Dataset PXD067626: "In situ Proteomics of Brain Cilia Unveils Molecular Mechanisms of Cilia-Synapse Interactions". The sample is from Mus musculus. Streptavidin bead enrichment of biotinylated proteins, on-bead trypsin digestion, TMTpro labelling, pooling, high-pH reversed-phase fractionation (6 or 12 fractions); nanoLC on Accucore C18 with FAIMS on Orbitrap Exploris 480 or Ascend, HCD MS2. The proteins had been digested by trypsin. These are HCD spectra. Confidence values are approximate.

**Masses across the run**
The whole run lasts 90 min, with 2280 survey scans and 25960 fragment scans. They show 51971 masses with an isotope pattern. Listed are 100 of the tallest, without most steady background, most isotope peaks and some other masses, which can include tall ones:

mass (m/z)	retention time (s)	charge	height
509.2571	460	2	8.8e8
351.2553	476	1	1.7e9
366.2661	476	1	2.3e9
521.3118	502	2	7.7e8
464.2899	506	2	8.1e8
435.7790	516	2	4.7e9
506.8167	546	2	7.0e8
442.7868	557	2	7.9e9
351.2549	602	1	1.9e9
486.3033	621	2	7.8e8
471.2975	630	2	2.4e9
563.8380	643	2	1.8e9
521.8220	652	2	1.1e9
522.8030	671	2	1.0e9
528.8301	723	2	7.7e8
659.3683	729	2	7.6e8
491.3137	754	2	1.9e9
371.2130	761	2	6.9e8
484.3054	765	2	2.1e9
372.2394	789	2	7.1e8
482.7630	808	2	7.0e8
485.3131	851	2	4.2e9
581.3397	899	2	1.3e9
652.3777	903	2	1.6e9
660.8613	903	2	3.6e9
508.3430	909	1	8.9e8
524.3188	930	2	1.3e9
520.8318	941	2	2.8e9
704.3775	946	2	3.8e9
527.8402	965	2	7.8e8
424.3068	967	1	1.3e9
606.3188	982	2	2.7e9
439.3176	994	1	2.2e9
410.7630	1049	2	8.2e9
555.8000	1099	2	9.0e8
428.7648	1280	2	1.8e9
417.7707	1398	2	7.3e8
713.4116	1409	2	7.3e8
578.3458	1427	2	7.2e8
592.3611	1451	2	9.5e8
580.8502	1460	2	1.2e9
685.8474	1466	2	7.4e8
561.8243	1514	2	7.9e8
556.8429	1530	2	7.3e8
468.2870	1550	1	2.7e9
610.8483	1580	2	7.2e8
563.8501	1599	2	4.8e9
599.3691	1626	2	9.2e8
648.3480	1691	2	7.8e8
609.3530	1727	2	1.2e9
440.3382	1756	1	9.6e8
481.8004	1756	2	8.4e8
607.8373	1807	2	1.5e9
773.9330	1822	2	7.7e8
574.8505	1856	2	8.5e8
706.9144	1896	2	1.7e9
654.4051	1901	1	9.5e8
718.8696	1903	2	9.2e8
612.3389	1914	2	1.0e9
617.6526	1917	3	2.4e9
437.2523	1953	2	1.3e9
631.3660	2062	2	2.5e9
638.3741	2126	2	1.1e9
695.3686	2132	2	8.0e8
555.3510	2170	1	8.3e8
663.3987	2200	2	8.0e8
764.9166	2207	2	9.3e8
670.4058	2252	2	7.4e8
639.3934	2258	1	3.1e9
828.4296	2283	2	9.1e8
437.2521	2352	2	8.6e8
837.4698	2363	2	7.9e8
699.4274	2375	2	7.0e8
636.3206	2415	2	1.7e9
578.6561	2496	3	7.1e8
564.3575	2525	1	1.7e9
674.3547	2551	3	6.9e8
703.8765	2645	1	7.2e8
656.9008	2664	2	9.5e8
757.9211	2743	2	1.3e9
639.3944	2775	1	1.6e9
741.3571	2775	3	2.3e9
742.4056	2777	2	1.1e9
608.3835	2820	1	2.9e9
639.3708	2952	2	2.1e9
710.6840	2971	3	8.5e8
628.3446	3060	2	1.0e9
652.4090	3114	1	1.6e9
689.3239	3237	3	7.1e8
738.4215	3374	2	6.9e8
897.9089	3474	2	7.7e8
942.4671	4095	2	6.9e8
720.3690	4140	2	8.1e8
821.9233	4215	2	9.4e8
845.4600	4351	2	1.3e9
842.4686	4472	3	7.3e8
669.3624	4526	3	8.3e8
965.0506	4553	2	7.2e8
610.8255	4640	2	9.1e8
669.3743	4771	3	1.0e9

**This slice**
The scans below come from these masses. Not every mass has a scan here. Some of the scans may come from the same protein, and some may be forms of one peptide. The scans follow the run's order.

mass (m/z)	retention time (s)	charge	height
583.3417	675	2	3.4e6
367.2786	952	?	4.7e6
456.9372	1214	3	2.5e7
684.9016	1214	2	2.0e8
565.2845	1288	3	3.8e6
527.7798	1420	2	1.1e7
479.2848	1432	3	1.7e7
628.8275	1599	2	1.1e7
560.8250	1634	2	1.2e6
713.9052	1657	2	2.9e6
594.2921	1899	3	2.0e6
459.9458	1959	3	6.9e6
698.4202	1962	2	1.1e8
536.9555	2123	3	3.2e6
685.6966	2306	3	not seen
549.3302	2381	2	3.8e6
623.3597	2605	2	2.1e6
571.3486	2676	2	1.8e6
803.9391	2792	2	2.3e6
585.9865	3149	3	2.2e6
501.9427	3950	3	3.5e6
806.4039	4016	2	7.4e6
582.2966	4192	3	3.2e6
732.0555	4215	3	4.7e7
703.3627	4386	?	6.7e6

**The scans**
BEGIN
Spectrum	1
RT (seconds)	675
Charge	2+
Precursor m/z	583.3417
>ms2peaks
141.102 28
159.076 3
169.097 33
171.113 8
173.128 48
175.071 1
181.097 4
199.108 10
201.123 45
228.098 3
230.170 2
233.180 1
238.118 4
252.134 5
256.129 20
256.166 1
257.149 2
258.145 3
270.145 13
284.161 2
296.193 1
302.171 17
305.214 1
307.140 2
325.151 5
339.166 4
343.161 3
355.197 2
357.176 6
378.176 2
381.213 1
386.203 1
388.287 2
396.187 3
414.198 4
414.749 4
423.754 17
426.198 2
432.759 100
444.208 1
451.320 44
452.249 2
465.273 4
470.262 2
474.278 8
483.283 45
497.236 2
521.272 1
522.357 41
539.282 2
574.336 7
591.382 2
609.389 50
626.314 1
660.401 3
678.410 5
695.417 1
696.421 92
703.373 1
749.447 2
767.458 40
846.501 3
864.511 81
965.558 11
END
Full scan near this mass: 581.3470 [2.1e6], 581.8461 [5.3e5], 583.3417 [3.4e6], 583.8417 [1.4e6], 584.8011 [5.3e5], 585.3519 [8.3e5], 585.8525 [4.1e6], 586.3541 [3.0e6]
Interpreted peaks: 141.102 [internal PA-CO] | 159.076 [internal AS] | 169.097 [internal PA] | 171.113 [internal TP-CO] | 173.128 [a2] | 175.071 [internal SS] | 181.097 [internal TP-H2O] | 199.108 [internal TP] | 201.123 [b2] | 238.118 [internal PAS-H2O] | 252.134 [internal TPA-H2O] | 256.129 [internal PAS] | 270.145 [internal TPA] | 284.161 [b3-H2O] | 302.171 [b3] | 305.214 [cleaved tag] | 343.161 [internal PASS] | 357.176 [internal TPAS] | 381.213 [b4-H2O] | 414.198 [internal PASSA] | 423.754 [y6-H2O 2+] | 432.759 [y6 2+] | 451.320 [y1] | 452.249 [b5-H2O] | 470.262 [b5] | 474.278 [y7-H2O 2+] | 483.283 [y7 2+] | 522.357 [y2] | 539.282 [b6-H2O] | 574.336 [parent-H2O 2+] | 591.382 [y3-H2O] | 609.389 [y3] | 626.314 [b7-H2O] | 678.410 [y4-H2O] | 696.421 [y4] | 749.447 [y5-H2O] | 767.458 [y5] | 846.501 [y6-H2O] | 864.511 [y6] | 965.558 [y7]
Interpretation: TVTPASSAK[TMTpro]
ID confidence: confident
From: Dihydropyrimidinase-related protein 2 (Dpysl2, A0AAQ4VMY7)

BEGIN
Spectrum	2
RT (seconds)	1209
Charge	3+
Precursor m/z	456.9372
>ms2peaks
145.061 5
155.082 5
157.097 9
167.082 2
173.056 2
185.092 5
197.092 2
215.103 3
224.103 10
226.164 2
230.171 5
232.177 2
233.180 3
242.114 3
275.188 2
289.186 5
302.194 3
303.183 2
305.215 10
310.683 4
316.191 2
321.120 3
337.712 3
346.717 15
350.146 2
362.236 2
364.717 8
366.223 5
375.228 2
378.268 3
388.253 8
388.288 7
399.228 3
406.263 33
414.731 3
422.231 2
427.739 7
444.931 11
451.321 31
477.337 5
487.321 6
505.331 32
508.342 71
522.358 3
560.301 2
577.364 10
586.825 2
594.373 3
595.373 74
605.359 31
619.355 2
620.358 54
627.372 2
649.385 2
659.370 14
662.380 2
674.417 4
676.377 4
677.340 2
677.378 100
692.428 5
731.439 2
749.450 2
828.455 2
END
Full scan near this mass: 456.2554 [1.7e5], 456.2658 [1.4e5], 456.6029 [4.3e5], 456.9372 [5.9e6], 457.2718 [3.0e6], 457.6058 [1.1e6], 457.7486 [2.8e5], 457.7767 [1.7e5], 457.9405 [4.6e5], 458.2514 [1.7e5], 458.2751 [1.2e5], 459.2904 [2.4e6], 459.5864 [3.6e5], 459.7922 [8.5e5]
Interpreted peaks: 145.061 [internal SG] | 155.082 [internal GP] | 157.097 [internal PS-CO] | 167.082 [internal PS-H2O] | 173.056 [internal DG] | 185.092 [internal PS] | 215.103 [internal VD] | 224.103 [internal GPS-H2O] | 226.164 [y1 2+] | 242.114 [internal GPS] | 289.186 [y3-H2O 2+] | 305.215 [cleaved tag] | 337.712 [y4-H2O 2+] | 346.717 [y4 2+] | 366.223 [y5-H2O 2+] | 375.228 [y5 2+] | 378.268 [a1] | 406.263 [b1] | 451.321 [y1] | 477.337 [a2] | 487.321 [b2-H2O] | 505.331 [b2] | 508.342 [y2] | 577.364 [y3-H2O] | 595.373 [y3] | 620.358 [b3] | 649.385 [a4] | 659.370 [b4-H2O] | 674.417 [y4-H2O] | 677.378 [b4] | 692.428 [y4] | 731.439 [y5-H2O] | 749.450 [y5]
Interpretation: [TMTpro]-TVDGPSGK[TMTpro]
ID confidence: confident
From: Glyceraldehyde-3-phosphate dehydrogenase (Gapdh, P16858)

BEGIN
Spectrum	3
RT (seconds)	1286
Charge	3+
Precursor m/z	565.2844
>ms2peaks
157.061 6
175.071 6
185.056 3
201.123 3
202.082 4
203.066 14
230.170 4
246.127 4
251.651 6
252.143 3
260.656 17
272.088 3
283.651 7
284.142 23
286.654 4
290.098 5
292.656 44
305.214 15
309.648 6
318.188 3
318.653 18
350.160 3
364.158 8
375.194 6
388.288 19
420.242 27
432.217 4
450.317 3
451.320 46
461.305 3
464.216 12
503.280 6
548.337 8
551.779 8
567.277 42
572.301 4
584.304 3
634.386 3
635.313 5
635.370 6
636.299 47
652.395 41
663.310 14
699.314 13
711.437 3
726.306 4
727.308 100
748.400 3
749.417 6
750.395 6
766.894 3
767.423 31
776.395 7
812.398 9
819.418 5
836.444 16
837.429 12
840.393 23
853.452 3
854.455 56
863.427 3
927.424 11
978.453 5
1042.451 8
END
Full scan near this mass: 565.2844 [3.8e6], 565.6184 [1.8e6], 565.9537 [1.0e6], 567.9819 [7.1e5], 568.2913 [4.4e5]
Interpreted peaks: 175.071 [internal SD-CO] | 185.056 [internal SD-H2O] | 201.123 [internal LS] | 202.082 [internal SN] | 203.066 [internal SD] | 272.088 [internal SDS-H2O] | 290.098 [internal SDS] | 305.214 [cleaved tag] | 318.188 [y3-NH3 2+] | 420.242 [b1] | 451.320 [y1] | 503.280 [b2-CH4SO] | 548.337 [y2-NH3] | 567.277 [b2] | 634.386 [y3-H2O] | 635.370 [y3-NH3] | 652.395 [y3] | 663.310 [b3-CH4SO] | 699.314 [a3] | 727.308 [b3] | 749.417 [y4-H2O] | 750.395 [y4-NH3] | 767.423 [y4] | 776.395 [b4-CH4SO] | 812.398 [a4] | 836.444 [y5-H2O] | 837.429 [y5-NH3] | 840.393 [b4] | 854.455 [y5] | 863.427 [b5-CH4SO] | 927.424 [b5] | 978.453 [b6-CH4SO] | 1042.451 [b6]
Interpretation: [TMTpro]-DM[Oxidation]C[Carbamidomethyl]LSDSNK[TMTpro]
ID confidence: confident
From: Synaptic vesicle glycoprotein 2A (Sv2a, Q9JIS5)

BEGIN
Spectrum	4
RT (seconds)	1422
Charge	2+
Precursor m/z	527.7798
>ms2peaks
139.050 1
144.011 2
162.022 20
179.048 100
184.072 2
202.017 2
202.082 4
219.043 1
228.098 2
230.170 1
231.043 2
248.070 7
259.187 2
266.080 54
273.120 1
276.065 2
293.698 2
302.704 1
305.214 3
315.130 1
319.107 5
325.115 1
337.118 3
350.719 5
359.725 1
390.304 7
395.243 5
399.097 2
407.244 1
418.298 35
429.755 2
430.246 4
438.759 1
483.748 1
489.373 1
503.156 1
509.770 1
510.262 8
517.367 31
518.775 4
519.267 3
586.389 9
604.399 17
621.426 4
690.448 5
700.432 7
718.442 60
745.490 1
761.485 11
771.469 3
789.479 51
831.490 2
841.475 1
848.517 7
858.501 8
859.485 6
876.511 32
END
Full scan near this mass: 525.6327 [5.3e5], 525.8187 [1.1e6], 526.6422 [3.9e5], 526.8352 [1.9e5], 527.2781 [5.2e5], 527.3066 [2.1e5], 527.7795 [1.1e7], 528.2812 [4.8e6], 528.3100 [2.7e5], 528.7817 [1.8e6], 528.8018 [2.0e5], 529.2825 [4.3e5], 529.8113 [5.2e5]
Interpreted peaks: 179.048 [y1] | 184.072 [internal SN-H2O] | 202.082 [internal SN] | 248.070 [y2-H2O] | 266.080 [y2] | 273.120 [internal SNA] | 305.214 [cleaved tag] | 319.107 [y3-H2O] | 337.118 [y3] | 390.304 [a1] | 418.298 [b1] | 489.373 [a2] | 517.367 [b2] | 518.775 [parent-H2O 2+] | 519.267 [parent-NH3 2+] | 586.389 [b3-H2O] | 604.399 [b3] | 690.448 [a4] | 700.432 [b4-H2O] | 718.442 [b4] | 761.485 [a5] | 771.469 [b5-H2O] | 789.479 [b5] | 848.517 [a6] | 858.501 [b6-H2O] | 859.485 [b6-NH3] | 876.511 [b6]
Interpretation: [TMTpro]-IVSNASC[Carbamidomethyl]
ID confidence: confident
From: Glyceraldehyde-3-phosphate dehydrogenase (Gapdh, P16858) (or a close relative)

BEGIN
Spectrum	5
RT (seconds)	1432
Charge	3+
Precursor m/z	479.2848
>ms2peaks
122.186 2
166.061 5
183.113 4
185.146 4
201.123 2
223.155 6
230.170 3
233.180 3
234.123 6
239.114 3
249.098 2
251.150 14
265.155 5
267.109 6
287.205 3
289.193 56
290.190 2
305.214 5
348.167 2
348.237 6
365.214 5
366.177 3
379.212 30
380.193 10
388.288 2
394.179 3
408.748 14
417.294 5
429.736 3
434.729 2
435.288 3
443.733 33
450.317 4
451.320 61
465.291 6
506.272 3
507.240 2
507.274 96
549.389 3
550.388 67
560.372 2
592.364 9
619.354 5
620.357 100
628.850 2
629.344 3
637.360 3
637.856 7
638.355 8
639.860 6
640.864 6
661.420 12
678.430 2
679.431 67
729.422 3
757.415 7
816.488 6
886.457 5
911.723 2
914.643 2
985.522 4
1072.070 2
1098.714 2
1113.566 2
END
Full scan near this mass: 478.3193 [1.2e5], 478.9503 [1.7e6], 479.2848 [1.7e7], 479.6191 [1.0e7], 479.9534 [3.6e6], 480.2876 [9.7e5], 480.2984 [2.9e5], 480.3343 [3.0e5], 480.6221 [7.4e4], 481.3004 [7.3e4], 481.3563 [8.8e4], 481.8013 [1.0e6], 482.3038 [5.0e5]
Interpreted peaks: 223.155 [internal LH-CO] | 239.114 [internal HE-CO] | 249.098 [internal HE-H2O] | 251.150 [internal LH] | 267.109 [internal HE] | 305.214 [cleaved tag] | 366.177 [internal DLH] | 379.212 [b4 2+] | 380.193 [internal LHE] | 408.748 [y4 2+] | 434.729 [b5-H2O 2+] | 443.733 [b5 2+] | 451.320 [y1] | 465.291 [y5 2+] | 507.274 [b2] | 550.388 [y2] | 592.364 [a3] | 620.357 [b3] | 661.420 [y3-H2O] | 679.431 [y3] | 729.422 [a4] | 757.415 [b4] | 816.488 [y4] | 886.457 [b5] | 985.522 [b6]
Interpretation: [TMTpro]-SDLHEVK[TMTpro]
ID confidence: confident
From: Mitochondrial Rho GTPase 1 (Rhot1, Q8BG51)

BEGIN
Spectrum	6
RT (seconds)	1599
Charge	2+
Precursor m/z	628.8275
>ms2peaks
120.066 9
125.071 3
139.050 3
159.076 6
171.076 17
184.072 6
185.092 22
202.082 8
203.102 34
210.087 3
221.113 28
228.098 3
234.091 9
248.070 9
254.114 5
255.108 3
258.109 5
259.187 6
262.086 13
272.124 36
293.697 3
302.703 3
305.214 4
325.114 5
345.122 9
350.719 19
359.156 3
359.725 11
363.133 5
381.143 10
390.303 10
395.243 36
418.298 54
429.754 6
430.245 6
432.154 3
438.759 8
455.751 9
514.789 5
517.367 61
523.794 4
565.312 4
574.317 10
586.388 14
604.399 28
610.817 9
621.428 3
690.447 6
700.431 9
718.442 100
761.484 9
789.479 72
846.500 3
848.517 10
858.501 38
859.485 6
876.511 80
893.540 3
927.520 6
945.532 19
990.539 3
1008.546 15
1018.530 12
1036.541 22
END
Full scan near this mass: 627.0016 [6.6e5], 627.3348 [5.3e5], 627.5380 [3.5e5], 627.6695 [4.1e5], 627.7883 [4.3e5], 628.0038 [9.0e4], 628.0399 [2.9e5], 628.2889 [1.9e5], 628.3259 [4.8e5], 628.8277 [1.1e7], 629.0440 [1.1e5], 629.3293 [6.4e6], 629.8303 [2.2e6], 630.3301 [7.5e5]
Relative to scan 4, this peptide measures about 202.10 Da heavier. Recurring here: that scan's b1, b2, b3, b4, b5 and b6. Shifted by that mass: scan 4's y1 to 381.143 (y3 here).
Interpreted peaks: 120.066 [y1] | 159.076 [internal AS] | 184.072 [internal SN-H2O] | 202.082 [internal SN] | 203.102 [y2-H2O] | 221.113 [y2] | 234.091 [internal C[Carbamidomethyl]T-CO] | 248.070 [internal SC[Carbamidomethyl]] | 262.086 [internal C[Carbamidomethyl]T] | 305.214 [cleaved tag] | 363.133 [y3-H2O] | 381.143 [y3] | 390.303 [a1] | 418.298 [b1] | 517.367 [b2] | 586.388 [b3-H2O] | 604.399 [b3] | 690.447 [a4] | 700.431 [b4-H2O] | 718.442 [b4] | 761.484 [a5] | 789.479 [b5] | 848.517 [a6] | 858.501 [b6-H2O] | 859.485 [b6-NH3] | 876.511 [b6] | 1008.546 [a7] | 1018.530 [b7-H2O] | 1036.541 [b7]
Interpretation: [TMTpro]-IVSNASC[Carbamidomethyl]TT
ID confidence: confident
From: Glyceraldehyde-3-phosphate dehydrogenase (Gapdh, P16858) (or a close relative)

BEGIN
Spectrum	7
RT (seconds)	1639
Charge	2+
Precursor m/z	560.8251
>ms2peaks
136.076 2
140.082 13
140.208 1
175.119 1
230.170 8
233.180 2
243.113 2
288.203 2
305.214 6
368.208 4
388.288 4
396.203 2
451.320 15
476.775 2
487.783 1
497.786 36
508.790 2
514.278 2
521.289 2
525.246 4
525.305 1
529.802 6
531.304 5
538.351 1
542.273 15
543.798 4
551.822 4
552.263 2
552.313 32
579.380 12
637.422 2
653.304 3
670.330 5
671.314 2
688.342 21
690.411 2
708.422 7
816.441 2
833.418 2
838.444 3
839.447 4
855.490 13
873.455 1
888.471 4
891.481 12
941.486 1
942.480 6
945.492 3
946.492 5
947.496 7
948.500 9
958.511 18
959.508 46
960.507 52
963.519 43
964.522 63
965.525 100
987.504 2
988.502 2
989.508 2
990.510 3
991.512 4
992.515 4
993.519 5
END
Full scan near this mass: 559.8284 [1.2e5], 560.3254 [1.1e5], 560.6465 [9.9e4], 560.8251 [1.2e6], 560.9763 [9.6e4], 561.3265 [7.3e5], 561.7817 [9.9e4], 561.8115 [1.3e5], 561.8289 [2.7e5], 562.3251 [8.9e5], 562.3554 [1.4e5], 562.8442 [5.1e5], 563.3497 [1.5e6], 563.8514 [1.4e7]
Interpreted peaks: no assignments
Interpretation: unassigned

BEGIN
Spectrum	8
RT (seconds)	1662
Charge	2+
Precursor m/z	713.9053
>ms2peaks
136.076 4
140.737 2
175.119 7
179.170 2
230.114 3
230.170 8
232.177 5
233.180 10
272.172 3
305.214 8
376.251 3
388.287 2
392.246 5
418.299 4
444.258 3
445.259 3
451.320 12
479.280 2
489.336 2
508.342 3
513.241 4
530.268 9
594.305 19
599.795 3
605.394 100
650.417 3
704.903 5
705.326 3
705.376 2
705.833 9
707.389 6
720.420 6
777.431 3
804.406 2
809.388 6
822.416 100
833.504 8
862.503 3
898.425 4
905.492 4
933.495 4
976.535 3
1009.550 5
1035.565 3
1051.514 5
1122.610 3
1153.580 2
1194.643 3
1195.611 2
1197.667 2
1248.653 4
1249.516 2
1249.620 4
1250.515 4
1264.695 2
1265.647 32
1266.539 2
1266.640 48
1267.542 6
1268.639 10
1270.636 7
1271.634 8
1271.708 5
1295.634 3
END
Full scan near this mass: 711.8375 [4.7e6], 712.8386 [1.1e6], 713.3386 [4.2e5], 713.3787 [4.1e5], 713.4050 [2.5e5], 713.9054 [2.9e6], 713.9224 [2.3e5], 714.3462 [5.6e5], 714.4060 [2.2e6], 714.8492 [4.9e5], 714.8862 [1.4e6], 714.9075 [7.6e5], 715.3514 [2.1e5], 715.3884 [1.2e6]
Interpreted peaks: 305.214 [cleaved tag] | 392.246 [b1] | 451.320 [y1] | 479.280 [b2] | 508.342 [y2] | 594.305 [b3] | 605.394 [y3] | 704.903 [parent-H2O 2+] | 707.389 [b4] | 720.420 [y4] | 804.406 [b5-H2O] | 822.416 [b5] | 833.504 [y5] | 1035.565 [y7]
Interpretation: [TMTpro]-SSDLDPGK[TMTpro]
ID confidence: confident
From: Protein DOP1A (Dop1a, Q8BL99)

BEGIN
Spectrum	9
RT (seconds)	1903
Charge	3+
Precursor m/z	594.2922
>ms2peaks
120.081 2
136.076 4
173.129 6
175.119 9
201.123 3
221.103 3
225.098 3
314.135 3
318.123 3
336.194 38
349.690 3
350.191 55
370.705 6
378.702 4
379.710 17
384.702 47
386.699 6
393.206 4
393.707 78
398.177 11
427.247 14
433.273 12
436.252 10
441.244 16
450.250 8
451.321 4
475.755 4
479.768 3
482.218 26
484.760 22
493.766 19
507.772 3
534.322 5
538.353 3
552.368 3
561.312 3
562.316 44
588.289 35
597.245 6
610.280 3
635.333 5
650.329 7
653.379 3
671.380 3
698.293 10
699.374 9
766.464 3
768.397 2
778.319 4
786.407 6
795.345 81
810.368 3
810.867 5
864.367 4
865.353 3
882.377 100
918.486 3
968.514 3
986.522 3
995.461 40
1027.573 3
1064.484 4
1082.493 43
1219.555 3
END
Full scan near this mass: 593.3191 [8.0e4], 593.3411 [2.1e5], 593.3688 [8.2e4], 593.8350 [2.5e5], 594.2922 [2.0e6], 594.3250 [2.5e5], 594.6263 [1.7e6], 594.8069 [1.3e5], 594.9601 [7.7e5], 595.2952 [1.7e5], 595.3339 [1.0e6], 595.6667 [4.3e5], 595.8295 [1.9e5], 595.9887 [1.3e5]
Interpreted peaks: 120.081 [imm(F)] | 173.129 [internal SI-CO] | 175.119 [y1] | 201.123 [internal SI] | 225.098 [internal HS] | 314.135 [internal PTD] | 318.123 [y2-NH3] | 350.191 [b3 2+] | 384.702 [b4-H2O 2+] | 393.707 [b4 2+] | 398.177 [y6 2+] | 433.273 [b1] | 441.244 [b5-H2O 2+] | 450.250 [b5 2+] | 482.218 [y3] | 484.760 [b6-H2O 2+] | 493.766 [b6 2+] | 534.322 [a2] | 562.316 [b2] | 588.289 [parent-H2O 3+] | 597.245 [y4] | 610.280 [y10 2+] | 650.329 [b9 2+] | 671.380 [a3] | 698.293 [y5] | 699.374 [b3] | 768.397 [b4-H2O] | 778.319 [y6-NH3] | 786.407 [b4] | 795.345 [y6] | 864.367 [y7-H2O] | 865.353 [y7-NH3] | 882.377 [y7] | 968.514 [b6-H2O] | 986.522 [b6] | 995.461 [y8] | 1064.484 [y9-H2O] | 1082.493 [y9] | 1219.555 [y10]
Interpretation: [TMTpro]-QEHSISPTDFC[Carbamidomethyl]R
ID confidence: confident
From: Mitochondrial Rho GTPase 1 (Rhot1, Q8BG51)

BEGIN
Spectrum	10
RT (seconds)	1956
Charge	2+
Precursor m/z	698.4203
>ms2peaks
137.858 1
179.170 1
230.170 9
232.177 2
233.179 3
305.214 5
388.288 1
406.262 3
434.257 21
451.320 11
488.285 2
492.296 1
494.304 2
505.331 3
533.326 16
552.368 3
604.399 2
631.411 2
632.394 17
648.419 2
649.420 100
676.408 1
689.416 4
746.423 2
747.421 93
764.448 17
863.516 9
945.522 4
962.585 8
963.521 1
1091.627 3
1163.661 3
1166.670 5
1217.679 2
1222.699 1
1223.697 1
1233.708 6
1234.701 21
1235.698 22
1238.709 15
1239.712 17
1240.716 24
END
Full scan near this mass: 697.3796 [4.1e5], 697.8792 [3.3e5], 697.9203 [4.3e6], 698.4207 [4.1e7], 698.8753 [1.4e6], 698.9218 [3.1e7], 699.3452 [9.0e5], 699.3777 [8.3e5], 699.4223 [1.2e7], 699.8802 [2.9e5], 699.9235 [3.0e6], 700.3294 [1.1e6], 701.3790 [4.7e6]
Interpreted peaks: 305.214 [cleaved tag] | 406.262 [a1] | 434.257 [b1] | 451.320 [y1] | 505.331 [a2] | 533.326 [b2] | 552.368 [y2] | 604.399 [a3] | 631.411 [y3-H2O] | 632.394 [b3] | 649.420 [y3] | 689.416 [parent-H2O 2+] | 747.421 [b4] | 764.448 [y4] | 863.516 [y5] | 945.522 [b6] | 962.585 [y6]
Interpretation: [TMTpro]-EVVDPTK[TMTpro]
ID confidence: confident
From: Alpha-2-HS-glycoprotein (AHSG, P12763, Bos taurus), a common contaminant

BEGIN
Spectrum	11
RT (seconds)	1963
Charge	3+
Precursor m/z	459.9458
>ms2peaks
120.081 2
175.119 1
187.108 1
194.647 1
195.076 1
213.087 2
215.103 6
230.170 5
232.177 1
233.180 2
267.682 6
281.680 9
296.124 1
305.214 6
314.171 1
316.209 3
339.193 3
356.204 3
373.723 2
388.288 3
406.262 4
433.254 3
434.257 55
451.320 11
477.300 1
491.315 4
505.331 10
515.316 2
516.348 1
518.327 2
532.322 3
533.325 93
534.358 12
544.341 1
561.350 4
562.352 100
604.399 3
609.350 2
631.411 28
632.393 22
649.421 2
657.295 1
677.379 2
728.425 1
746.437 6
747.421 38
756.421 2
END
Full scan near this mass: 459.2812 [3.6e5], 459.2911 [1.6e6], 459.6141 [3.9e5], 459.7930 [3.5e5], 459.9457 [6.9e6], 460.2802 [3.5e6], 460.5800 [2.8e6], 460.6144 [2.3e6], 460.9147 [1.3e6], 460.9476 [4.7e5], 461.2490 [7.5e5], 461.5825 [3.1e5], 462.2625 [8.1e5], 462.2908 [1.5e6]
Relative to scan 10, the neutral mass is about 18.01 Da lighter. The peaks in common include that scan's b1, b2, b3, b4 and y1. Shifted by that mass: scan 10's y2 to 534.358, y3 to 631.411, y4 to 746.437.
Interpreted peaks: 187.108 [internal VD-CO] | 213.087 [internal DP] | 215.103 [internal VD] | 267.682 [y2 2+] | 296.124 [internal DPT[Dehydrated]] | 305.214 [cleaved tag] | 314.171 [internal VVD] | 316.209 [y3 2+] | 373.723 [y4 2+] | 406.262 [a1] | 434.257 [b1] | 451.320 [y1] | 505.331 [a2] | 515.316 [b2-H2O] | 516.348 [y2-H2O] | 533.325 [b2] | 534.358 [y2] | 604.399 [a3] | 631.411 [y3] | 632.393 [b3] | 728.425 [y4-H2O] | 746.437 [y4] | 747.421 [b4]
Interpretation: [TMTpro]-EVVDPT[Dehydrated]K[TMTpro]
ID confidence: probable
From: Alpha-2-HS-glycoprotein (AHSG, P12763, Bos taurus), a common contaminant

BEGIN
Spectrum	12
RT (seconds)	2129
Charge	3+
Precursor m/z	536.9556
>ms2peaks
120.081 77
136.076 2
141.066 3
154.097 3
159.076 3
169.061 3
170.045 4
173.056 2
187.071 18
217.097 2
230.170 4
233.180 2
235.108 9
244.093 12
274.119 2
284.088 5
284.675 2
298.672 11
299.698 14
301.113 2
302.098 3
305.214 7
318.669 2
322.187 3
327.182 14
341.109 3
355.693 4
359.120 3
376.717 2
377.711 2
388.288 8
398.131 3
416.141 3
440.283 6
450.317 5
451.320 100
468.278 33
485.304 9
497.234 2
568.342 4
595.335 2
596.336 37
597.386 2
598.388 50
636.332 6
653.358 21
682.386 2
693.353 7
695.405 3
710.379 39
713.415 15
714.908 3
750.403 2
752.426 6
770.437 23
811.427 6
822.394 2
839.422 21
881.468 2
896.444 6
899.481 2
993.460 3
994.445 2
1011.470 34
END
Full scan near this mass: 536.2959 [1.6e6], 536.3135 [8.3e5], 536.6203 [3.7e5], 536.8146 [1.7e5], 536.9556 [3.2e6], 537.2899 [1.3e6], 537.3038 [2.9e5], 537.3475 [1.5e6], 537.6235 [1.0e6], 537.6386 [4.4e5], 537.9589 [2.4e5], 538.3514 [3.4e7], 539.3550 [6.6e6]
Interpreted peaks: 120.081 [imm(F)] | 136.076 [imm(Y)] | 159.076 [internal GE-CO] | 169.061 [internal GE-H2O] | 173.056 [internal GD] | 187.071 [internal GE] | 244.093 [internal GGE] | 284.088 [internal EGD-H2O] | 299.698 [y2 2+] | 301.113 [internal GGEG] | 302.098 [internal EGD] | 305.214 [cleaved tag] | 359.120 [internal GEGD] | 376.717 [y4-H2O 2+] | 440.283 [a1] | 451.320 [y1] | 468.278 [b1] | 568.342 [a2] | 596.336 [b2] | 598.388 [y2] | 636.332 [b3-NH3] | 653.358 [b3] | 682.386 [a4] | 693.353 [b4-NH3] | 695.405 [y3-H2O] | 710.379 [b4] | 713.415 [y3] | 752.426 [y4-H2O] | 770.437 [y4] | 811.427 [a5] | 822.394 [b5-NH3] | 839.422 [b5] | 881.468 [y5-H2O] | 896.444 [b6] | 899.481 [y5] | 993.460 [b7-H2O] | 994.445 [b7-NH3] | 1011.470 [b7]
Interpretation: [TMTpro]-YQGGEGDFK[TMTpro]
ID confidence: confident
From: Claudin-10 (Cldn10, Q9Z0S6)

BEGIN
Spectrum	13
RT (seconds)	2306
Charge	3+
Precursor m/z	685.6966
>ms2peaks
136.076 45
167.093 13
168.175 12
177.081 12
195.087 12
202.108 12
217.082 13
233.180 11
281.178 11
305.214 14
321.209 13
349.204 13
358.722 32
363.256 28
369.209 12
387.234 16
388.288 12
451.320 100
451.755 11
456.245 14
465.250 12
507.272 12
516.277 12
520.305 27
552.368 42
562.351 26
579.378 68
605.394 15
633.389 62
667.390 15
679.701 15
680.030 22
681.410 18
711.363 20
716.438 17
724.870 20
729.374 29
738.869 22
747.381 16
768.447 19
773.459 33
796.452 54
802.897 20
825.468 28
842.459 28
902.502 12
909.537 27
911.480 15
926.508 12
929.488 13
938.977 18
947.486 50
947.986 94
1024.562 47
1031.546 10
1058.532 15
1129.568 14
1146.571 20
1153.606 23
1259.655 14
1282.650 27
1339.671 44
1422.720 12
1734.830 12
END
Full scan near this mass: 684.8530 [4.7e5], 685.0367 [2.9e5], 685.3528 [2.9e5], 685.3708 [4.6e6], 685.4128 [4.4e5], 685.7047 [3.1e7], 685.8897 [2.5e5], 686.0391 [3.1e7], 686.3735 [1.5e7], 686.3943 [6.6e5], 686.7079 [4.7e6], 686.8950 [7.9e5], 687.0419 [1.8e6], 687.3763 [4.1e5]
Interpreted peaks: 136.076 [imm(Y)] | 305.214 [cleaved tag] | 451.320 [y1] | 552.368 [y2] | 681.410 [y3] | 711.363 [b4-H2O] | 729.374 [b4] | 768.447 [y4] | 825.468 [y5] | 842.459 [b5] | 911.480 [b6-H2O] | 926.508 [y6] | 929.488 [b6] | 1058.532 [b7] | 1129.568 [b8]
Interpretation: [TMTpro]-SYSSISEATGSETK[TMTpro]
ID confidence: confident
From: Platelet-activating factor acetylhydrolase IB subunit beta (Pafah1b1, P63005)

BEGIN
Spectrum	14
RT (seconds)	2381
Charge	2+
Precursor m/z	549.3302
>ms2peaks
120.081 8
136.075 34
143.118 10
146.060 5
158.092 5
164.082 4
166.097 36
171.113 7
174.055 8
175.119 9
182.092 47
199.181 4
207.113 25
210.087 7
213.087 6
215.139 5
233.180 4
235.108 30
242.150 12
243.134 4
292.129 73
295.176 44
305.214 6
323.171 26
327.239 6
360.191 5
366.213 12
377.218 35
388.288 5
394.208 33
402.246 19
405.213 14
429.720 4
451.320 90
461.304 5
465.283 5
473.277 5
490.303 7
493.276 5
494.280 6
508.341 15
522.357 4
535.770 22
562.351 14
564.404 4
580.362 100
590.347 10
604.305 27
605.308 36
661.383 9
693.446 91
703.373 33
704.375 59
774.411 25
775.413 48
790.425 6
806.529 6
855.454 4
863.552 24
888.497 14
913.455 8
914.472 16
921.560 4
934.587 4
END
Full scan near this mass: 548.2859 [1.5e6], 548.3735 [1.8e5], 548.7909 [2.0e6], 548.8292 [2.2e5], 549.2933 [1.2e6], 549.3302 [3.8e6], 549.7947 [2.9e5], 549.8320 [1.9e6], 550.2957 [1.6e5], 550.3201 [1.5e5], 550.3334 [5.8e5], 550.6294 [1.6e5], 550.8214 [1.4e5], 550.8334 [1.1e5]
Interpreted peaks: 136.075 [imm(Y)] | 143.118 [internal GL-CO] | 171.113 [internal GL] | 207.113 [a2] | 215.139 [internal LE-CO] | 235.108 [b2] | 242.150 [internal AGL] | 243.134 [internal LE] | 292.129 [b3] | 305.214 [cleaved tag] | 377.218 [a4] | 405.213 [b4] | 451.320 [y1] | 562.351 [y2-H2O] | 580.362 [y2] | 693.446 [y3] | 806.529 [y4] | 863.552 [y5] | 934.587 [y6]
Interpretation: YAGLLEK[TMTpro]
ID confidence: confident
From: Platelet-activating factor acetylhydrolase IB subunit beta (Pafah1b1, P63005)

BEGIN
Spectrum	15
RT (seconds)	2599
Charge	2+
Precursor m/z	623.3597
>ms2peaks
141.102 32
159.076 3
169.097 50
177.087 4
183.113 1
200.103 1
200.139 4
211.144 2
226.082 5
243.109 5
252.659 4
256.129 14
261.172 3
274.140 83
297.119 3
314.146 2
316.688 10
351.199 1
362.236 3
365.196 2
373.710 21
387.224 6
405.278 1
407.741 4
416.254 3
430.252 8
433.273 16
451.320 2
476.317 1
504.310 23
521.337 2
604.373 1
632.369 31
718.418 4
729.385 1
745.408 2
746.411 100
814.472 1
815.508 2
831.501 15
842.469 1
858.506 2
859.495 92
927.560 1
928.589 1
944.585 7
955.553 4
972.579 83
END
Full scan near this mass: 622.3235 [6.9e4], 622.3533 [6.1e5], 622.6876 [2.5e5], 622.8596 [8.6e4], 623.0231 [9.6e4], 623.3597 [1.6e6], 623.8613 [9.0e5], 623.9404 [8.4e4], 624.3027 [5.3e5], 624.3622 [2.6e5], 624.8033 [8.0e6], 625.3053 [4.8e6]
Interpreted peaks: 141.102 [internal PA-CO] | 159.076 [y2-H2O] | 169.097 [internal PA] | 177.087 [y2] | 200.103 [internal AQ] | 211.144 [internal IP] | 243.109 [internal QN] | 256.129 [y3-H2O] | 274.140 [y3] | 314.146 [internal AQN] | 362.236 [b1] | 387.224 [y4] | 405.278 [a2] | 433.273 [b2] | 476.317 [a3] | 504.310 [b3] | 604.373 [a4] | 632.369 [b4] | 718.418 [a5] | 729.385 [b5-NH3] | 746.411 [b5] | 831.501 [a6] | 842.469 [b6-NH3] | 859.495 [b6] | 944.585 [a7] | 955.553 [b7-NH3] | 972.579 [b7]
Interpretation: [TMTpro]-GAAQNIIPAS
ID confidence: confident
From: Glyceraldehyde-3-phosphate dehydrogenase (Gapdh, P16858)

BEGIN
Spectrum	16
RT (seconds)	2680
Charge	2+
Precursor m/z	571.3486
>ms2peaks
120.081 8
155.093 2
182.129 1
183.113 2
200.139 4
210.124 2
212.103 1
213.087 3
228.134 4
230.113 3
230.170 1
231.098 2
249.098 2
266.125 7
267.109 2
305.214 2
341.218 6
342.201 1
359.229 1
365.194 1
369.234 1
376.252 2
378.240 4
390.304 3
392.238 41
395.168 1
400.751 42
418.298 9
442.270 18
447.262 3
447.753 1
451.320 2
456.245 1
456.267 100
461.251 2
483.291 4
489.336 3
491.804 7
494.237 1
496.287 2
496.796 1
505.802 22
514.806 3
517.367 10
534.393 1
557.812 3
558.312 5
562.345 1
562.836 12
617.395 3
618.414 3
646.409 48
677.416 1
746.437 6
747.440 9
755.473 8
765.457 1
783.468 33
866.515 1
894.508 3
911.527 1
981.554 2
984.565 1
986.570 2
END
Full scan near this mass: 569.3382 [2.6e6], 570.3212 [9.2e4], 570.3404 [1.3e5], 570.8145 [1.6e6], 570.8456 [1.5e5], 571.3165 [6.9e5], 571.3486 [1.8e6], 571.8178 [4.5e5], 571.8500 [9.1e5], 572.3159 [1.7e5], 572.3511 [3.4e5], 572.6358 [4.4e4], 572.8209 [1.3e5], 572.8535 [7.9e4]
Interpreted peaks: 200.139 [internal QV-CO] | 228.134 [internal QV] | 249.098 [internal EH-H2O] | 266.125 [internal HQ] | 267.109 [internal EH] | 305.214 [cleaved tag] | 341.218 [y3-H2O] | 342.201 [y3-NH3] | 359.229 [y3] | 365.194 [internal HQV] | 390.304 [a1] | 392.238 [b4 2+] | 395.168 [internal EHQ] | 418.298 [b1] | 447.262 [b5-H2O 2+] | 447.753 [b5-NH3 2+] | 456.267 [b5 2+] | 494.237 [internal VEHQ] | 496.287 [y4] | 496.796 [b6-H2O 2+] | 505.802 [b6 2+] | 517.367 [b2] | 562.345 [parent-H2O 2+] | 562.836 [parent-NH3 2+] | 618.414 [a3] | 646.409 [b3] | 755.473 [a4] | 765.457 [b4-H2O] | 783.468 [b4] | 894.508 [b5-NH3] | 911.527 [b5]
Interpretation: [TMTpro]-IVEHQVL
ID confidence: confident
From: Calcium/calmodulin-dependent protein kinase type IV (Camk4, P08414)

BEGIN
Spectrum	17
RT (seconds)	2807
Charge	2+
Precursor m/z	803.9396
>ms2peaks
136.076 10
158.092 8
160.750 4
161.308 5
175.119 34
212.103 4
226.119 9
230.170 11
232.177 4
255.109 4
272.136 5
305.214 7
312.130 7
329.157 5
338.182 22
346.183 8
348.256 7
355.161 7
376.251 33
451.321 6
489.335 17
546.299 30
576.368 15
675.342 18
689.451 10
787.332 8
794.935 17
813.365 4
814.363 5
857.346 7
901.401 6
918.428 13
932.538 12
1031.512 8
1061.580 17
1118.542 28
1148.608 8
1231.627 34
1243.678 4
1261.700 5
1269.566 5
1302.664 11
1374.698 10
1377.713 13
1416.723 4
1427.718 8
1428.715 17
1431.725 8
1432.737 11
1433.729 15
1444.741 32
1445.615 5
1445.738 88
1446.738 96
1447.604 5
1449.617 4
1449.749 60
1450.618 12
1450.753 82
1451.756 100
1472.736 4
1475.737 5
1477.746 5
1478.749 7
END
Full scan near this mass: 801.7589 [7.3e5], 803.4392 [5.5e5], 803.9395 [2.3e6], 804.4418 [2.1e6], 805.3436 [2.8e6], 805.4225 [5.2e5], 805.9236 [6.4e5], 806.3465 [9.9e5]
Interpreted peaks: 158.092 [y1-NH3] | 175.119 [y1] | 272.136 [y2-NH3] | 305.214 [cleaved tag] | 329.157 [y3-NH3] | 346.183 [y3] | 348.256 [a1] | 376.251 [b1] | 489.335 [b2] | 546.299 [y5] | 576.368 [b3] | 675.342 [y6] | 689.451 [b4] | 794.935 [parent-H2O 2+] | 901.401 [y8-NH3] | 918.428 [y8] | 932.538 [b6] | 1031.512 [y9] | 1061.580 [b7] | 1118.542 [y10] | 1148.608 [b8] | 1231.627 [y11] | 1243.678 [b9-H2O] | 1261.700 [b9]
Interpretation: [TMTpro]-ALSLNEESLGNR
ID confidence: confident
From: Eukaryotic translation initiation factor 4B (Eif4b, Q8BGD9)

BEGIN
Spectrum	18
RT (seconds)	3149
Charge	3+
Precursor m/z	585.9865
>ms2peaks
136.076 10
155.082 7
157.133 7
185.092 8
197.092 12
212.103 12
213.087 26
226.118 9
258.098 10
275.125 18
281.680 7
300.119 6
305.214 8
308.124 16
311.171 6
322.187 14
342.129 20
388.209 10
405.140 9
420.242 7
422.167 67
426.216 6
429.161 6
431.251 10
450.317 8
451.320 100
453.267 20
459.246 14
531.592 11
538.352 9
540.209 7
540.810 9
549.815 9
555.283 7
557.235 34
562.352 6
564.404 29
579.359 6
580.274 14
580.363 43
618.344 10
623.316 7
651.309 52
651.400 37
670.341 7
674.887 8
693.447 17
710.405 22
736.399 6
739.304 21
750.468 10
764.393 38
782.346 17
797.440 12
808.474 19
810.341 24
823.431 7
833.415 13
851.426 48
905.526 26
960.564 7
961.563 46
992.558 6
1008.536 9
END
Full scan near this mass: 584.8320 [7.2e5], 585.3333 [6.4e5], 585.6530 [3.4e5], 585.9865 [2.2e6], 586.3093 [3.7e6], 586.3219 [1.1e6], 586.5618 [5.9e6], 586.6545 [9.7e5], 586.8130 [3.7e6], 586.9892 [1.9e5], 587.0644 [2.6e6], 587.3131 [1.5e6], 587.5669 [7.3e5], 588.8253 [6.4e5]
Interpreted peaks: 300.119 [internal SPD] | 305.214 [cleaved tag] | 342.129 [internal PDE] | 420.242 [b1] | 429.161 [internal SPDE] | 451.320 [y1] | 453.267 [y5 2+] | 564.404 [y2] | 580.274 [b2] | 623.316 [a3] | 651.309 [b3] | 693.447 [y3] | 736.399 [a4] | 764.393 [b4] | 808.474 [y4] | 823.431 [a5] | 833.415 [b5-H2O] | 851.426 [b5] | 905.526 [y5] | 992.558 [y6]
Interpretation: [TMTpro]-DC[Carbamidomethyl]ALSPDELK[TMTpro]
ID confidence: confident
From: Mitochondrial Rho GTPase 1 (Rhot1, Q8BG51)

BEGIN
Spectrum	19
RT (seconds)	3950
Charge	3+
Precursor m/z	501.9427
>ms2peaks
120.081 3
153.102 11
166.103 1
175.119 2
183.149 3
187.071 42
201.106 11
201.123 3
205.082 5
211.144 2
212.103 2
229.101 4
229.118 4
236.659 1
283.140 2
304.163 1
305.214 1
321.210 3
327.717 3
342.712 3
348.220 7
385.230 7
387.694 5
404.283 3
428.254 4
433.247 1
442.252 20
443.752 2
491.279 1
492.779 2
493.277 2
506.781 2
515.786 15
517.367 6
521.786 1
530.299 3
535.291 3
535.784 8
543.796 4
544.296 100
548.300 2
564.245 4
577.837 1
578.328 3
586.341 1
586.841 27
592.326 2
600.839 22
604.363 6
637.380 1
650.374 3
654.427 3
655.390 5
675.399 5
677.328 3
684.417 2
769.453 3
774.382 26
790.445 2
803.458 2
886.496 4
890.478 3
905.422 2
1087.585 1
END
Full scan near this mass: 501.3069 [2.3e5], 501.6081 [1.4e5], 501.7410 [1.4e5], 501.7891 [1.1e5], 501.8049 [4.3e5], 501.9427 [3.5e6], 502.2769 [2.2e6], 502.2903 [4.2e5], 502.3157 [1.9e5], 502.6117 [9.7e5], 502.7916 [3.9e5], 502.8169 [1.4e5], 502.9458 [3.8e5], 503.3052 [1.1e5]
Interpreted peaks: 120.081 [imm(F)] | 187.071 [y2-H2O] | 201.123 [internal VE-CO] | 205.082 [y2] | 229.118 [internal VE] | 305.214 [cleaved tag] | 327.717 [b3 2+] | 385.230 [b4 2+] | 404.283 [b1] | 433.247 [b5-H2O 2+] | 442.252 [b5 2+] | 506.781 [b6-H2O 2+] | 515.786 [b6 2+] | 517.367 [b2] | 535.291 [b7-H2O 2+] | 535.784 [b7-NH3 2+] | 544.296 [b7 2+] | 592.326 [b8-NH3 2+] | 600.839 [b8 2+] | 650.374 [b9 2+] | 654.427 [b3] | 769.453 [b4] | 1087.585 [b7]
Interpretation: [TMTpro]-VIHDNFGIVEG
ID confidence: confident
From: Glyceraldehyde-3-phosphate dehydrogenase (Gapdh, P16858)

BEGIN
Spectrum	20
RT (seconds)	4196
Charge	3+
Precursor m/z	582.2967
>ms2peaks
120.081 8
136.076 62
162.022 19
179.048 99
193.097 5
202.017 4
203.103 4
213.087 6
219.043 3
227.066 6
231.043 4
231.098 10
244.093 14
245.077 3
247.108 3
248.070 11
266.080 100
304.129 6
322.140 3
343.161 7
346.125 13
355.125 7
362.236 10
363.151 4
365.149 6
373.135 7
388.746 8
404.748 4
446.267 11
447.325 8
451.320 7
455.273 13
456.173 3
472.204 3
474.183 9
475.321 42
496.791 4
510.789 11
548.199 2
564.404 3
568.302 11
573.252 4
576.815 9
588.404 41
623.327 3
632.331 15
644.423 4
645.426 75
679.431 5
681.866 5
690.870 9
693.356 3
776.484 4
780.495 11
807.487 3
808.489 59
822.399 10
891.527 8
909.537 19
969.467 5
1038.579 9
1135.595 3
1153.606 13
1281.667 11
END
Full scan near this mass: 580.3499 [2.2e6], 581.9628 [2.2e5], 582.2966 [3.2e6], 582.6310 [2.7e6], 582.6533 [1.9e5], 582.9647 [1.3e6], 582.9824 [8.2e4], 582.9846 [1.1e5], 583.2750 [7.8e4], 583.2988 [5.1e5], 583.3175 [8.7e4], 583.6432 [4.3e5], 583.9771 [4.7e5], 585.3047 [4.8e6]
Interpreted peaks: 136.076 [imm(Y)] | 179.048 [y1] | 203.103 [internal TE-CO] | 213.087 [internal TE-H2O] | 227.066 [internal ED-H2O] | 231.098 [internal TE] | 244.093 [internal DQ] | 245.077 [internal ED] | 248.070 [y2-H2O] | 266.080 [y2] | 304.129 [internal GYT-H2O] | 322.140 [internal GYT] | 343.161 [internal DQV] | 346.125 [internal TED] | 355.125 [internal EDQ-H2O] | 362.236 [b1] | 365.149 [y3] | 373.135 [internal EDQ] | 447.325 [a2] | 472.204 [internal EDQV] | 474.183 [internal TEDQ] | 475.321 [b2] | 588.404 [b3] | 645.426 [b4] | 780.495 [a5] | 808.489 [b5] | 891.527 [b6-H2O] | 909.537 [b6] | 1038.579 [b7] | 1135.595 [b8-H2O] | 1153.606 [b8] | 1281.667 [b9]
Interpretation: [TMTpro]-GILGYTEDQVVSC[Carbamidomethyl]
ID confidence: confident
From: Glyceraldehyde-3-phosphate dehydrogenase (Gapdh, P16858)

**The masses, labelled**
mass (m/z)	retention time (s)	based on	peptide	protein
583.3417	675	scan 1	TVTPASSAK[TMTpro]	Dpysl2
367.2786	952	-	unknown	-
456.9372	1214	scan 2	[TMTpro]-TVDGPSGK[TMTpro]	Gapdh
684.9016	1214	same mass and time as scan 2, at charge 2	[TMTpro]-TVDGPSGK[TMTpro]	Gapdh
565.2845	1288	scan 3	[TMTpro]-DM[Oxidation]C[Carbamidomethyl]LSDSNK[TMTpro]	Sv2a
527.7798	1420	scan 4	[TMTpro]-IVSNASC[Carbamidomethyl]	Gapdh (or a close relative)
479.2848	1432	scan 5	[TMTpro]-SDLHEVK[TMTpro]	Rhot1
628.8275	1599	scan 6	[TMTpro]-IVSNASC[Carbamidomethyl]TT	Gapdh (or a close relative)
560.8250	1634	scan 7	unknown	-
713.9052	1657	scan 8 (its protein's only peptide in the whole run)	[TMTpro]-SSDLDPGK[TMTpro]	Dop1a (rests on one peptide)
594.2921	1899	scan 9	[TMTpro]-QEHSISPTDFC[Carbamidomethyl]R	Rhot1
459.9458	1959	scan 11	[TMTpro]-EVVDPT[Dehydrated]K[TMTpro]	AHSG of Bos taurus, a contaminant
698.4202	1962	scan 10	[TMTpro]-EVVDPTK[TMTpro]	AHSG of Bos taurus, a contaminant
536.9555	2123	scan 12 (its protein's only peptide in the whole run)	[TMTpro]-YQGGEGDFK[TMTpro]	Cldn10 (rests on one peptide)
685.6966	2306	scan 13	[TMTpro]-SYSSISEATGSETK[TMTpro]	Pafah1b1
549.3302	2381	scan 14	YAGLLEK[TMTpro]	Pafah1b1
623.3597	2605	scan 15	[TMTpro]-GAAQNIIPAS	Gapdh
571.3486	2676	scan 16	[TMTpro]-IVEHQVL	Camk4
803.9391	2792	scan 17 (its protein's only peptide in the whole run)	[TMTpro]-ALSLNEESLGNR	Eif4b (rests on one peptide)
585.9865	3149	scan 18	[TMTpro]-DC[Carbamidomethyl]ALSPDELK[TMTpro]	Rhot1
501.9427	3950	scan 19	[TMTpro]-VIHDNFGIVEG	Gapdh
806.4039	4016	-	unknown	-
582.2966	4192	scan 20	[TMTpro]-GILGYTEDQVVSC[Carbamidomethyl]	Gapdh
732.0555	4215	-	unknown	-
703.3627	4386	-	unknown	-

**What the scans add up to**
- Scans 2, 4, 6, 15, 19 and 20: 6 peptides of Glyceraldehyde-3-phosphate dehydrogenase (Gapdh, P16858). These scans cover residues 144-152, 161-171, 185-192, 199-208 and 270-282 of its 333 residues. 2 of the peptides could also come from a close relative.
- Scans 5, 9 and 18: 3 peptides of Mitochondrial Rho GTPase 1 (Rhot1, Q8BG51). These scans cover residues 334-343 and 542-560 of its 631 residues.
- Scans 13 and 14: 2 peptides of Platelet-activating factor acetylhydrolase IB subunit beta (Pafah1b1, P63005). These scans cover residues 47-53 and 289-302 of its 410 residues.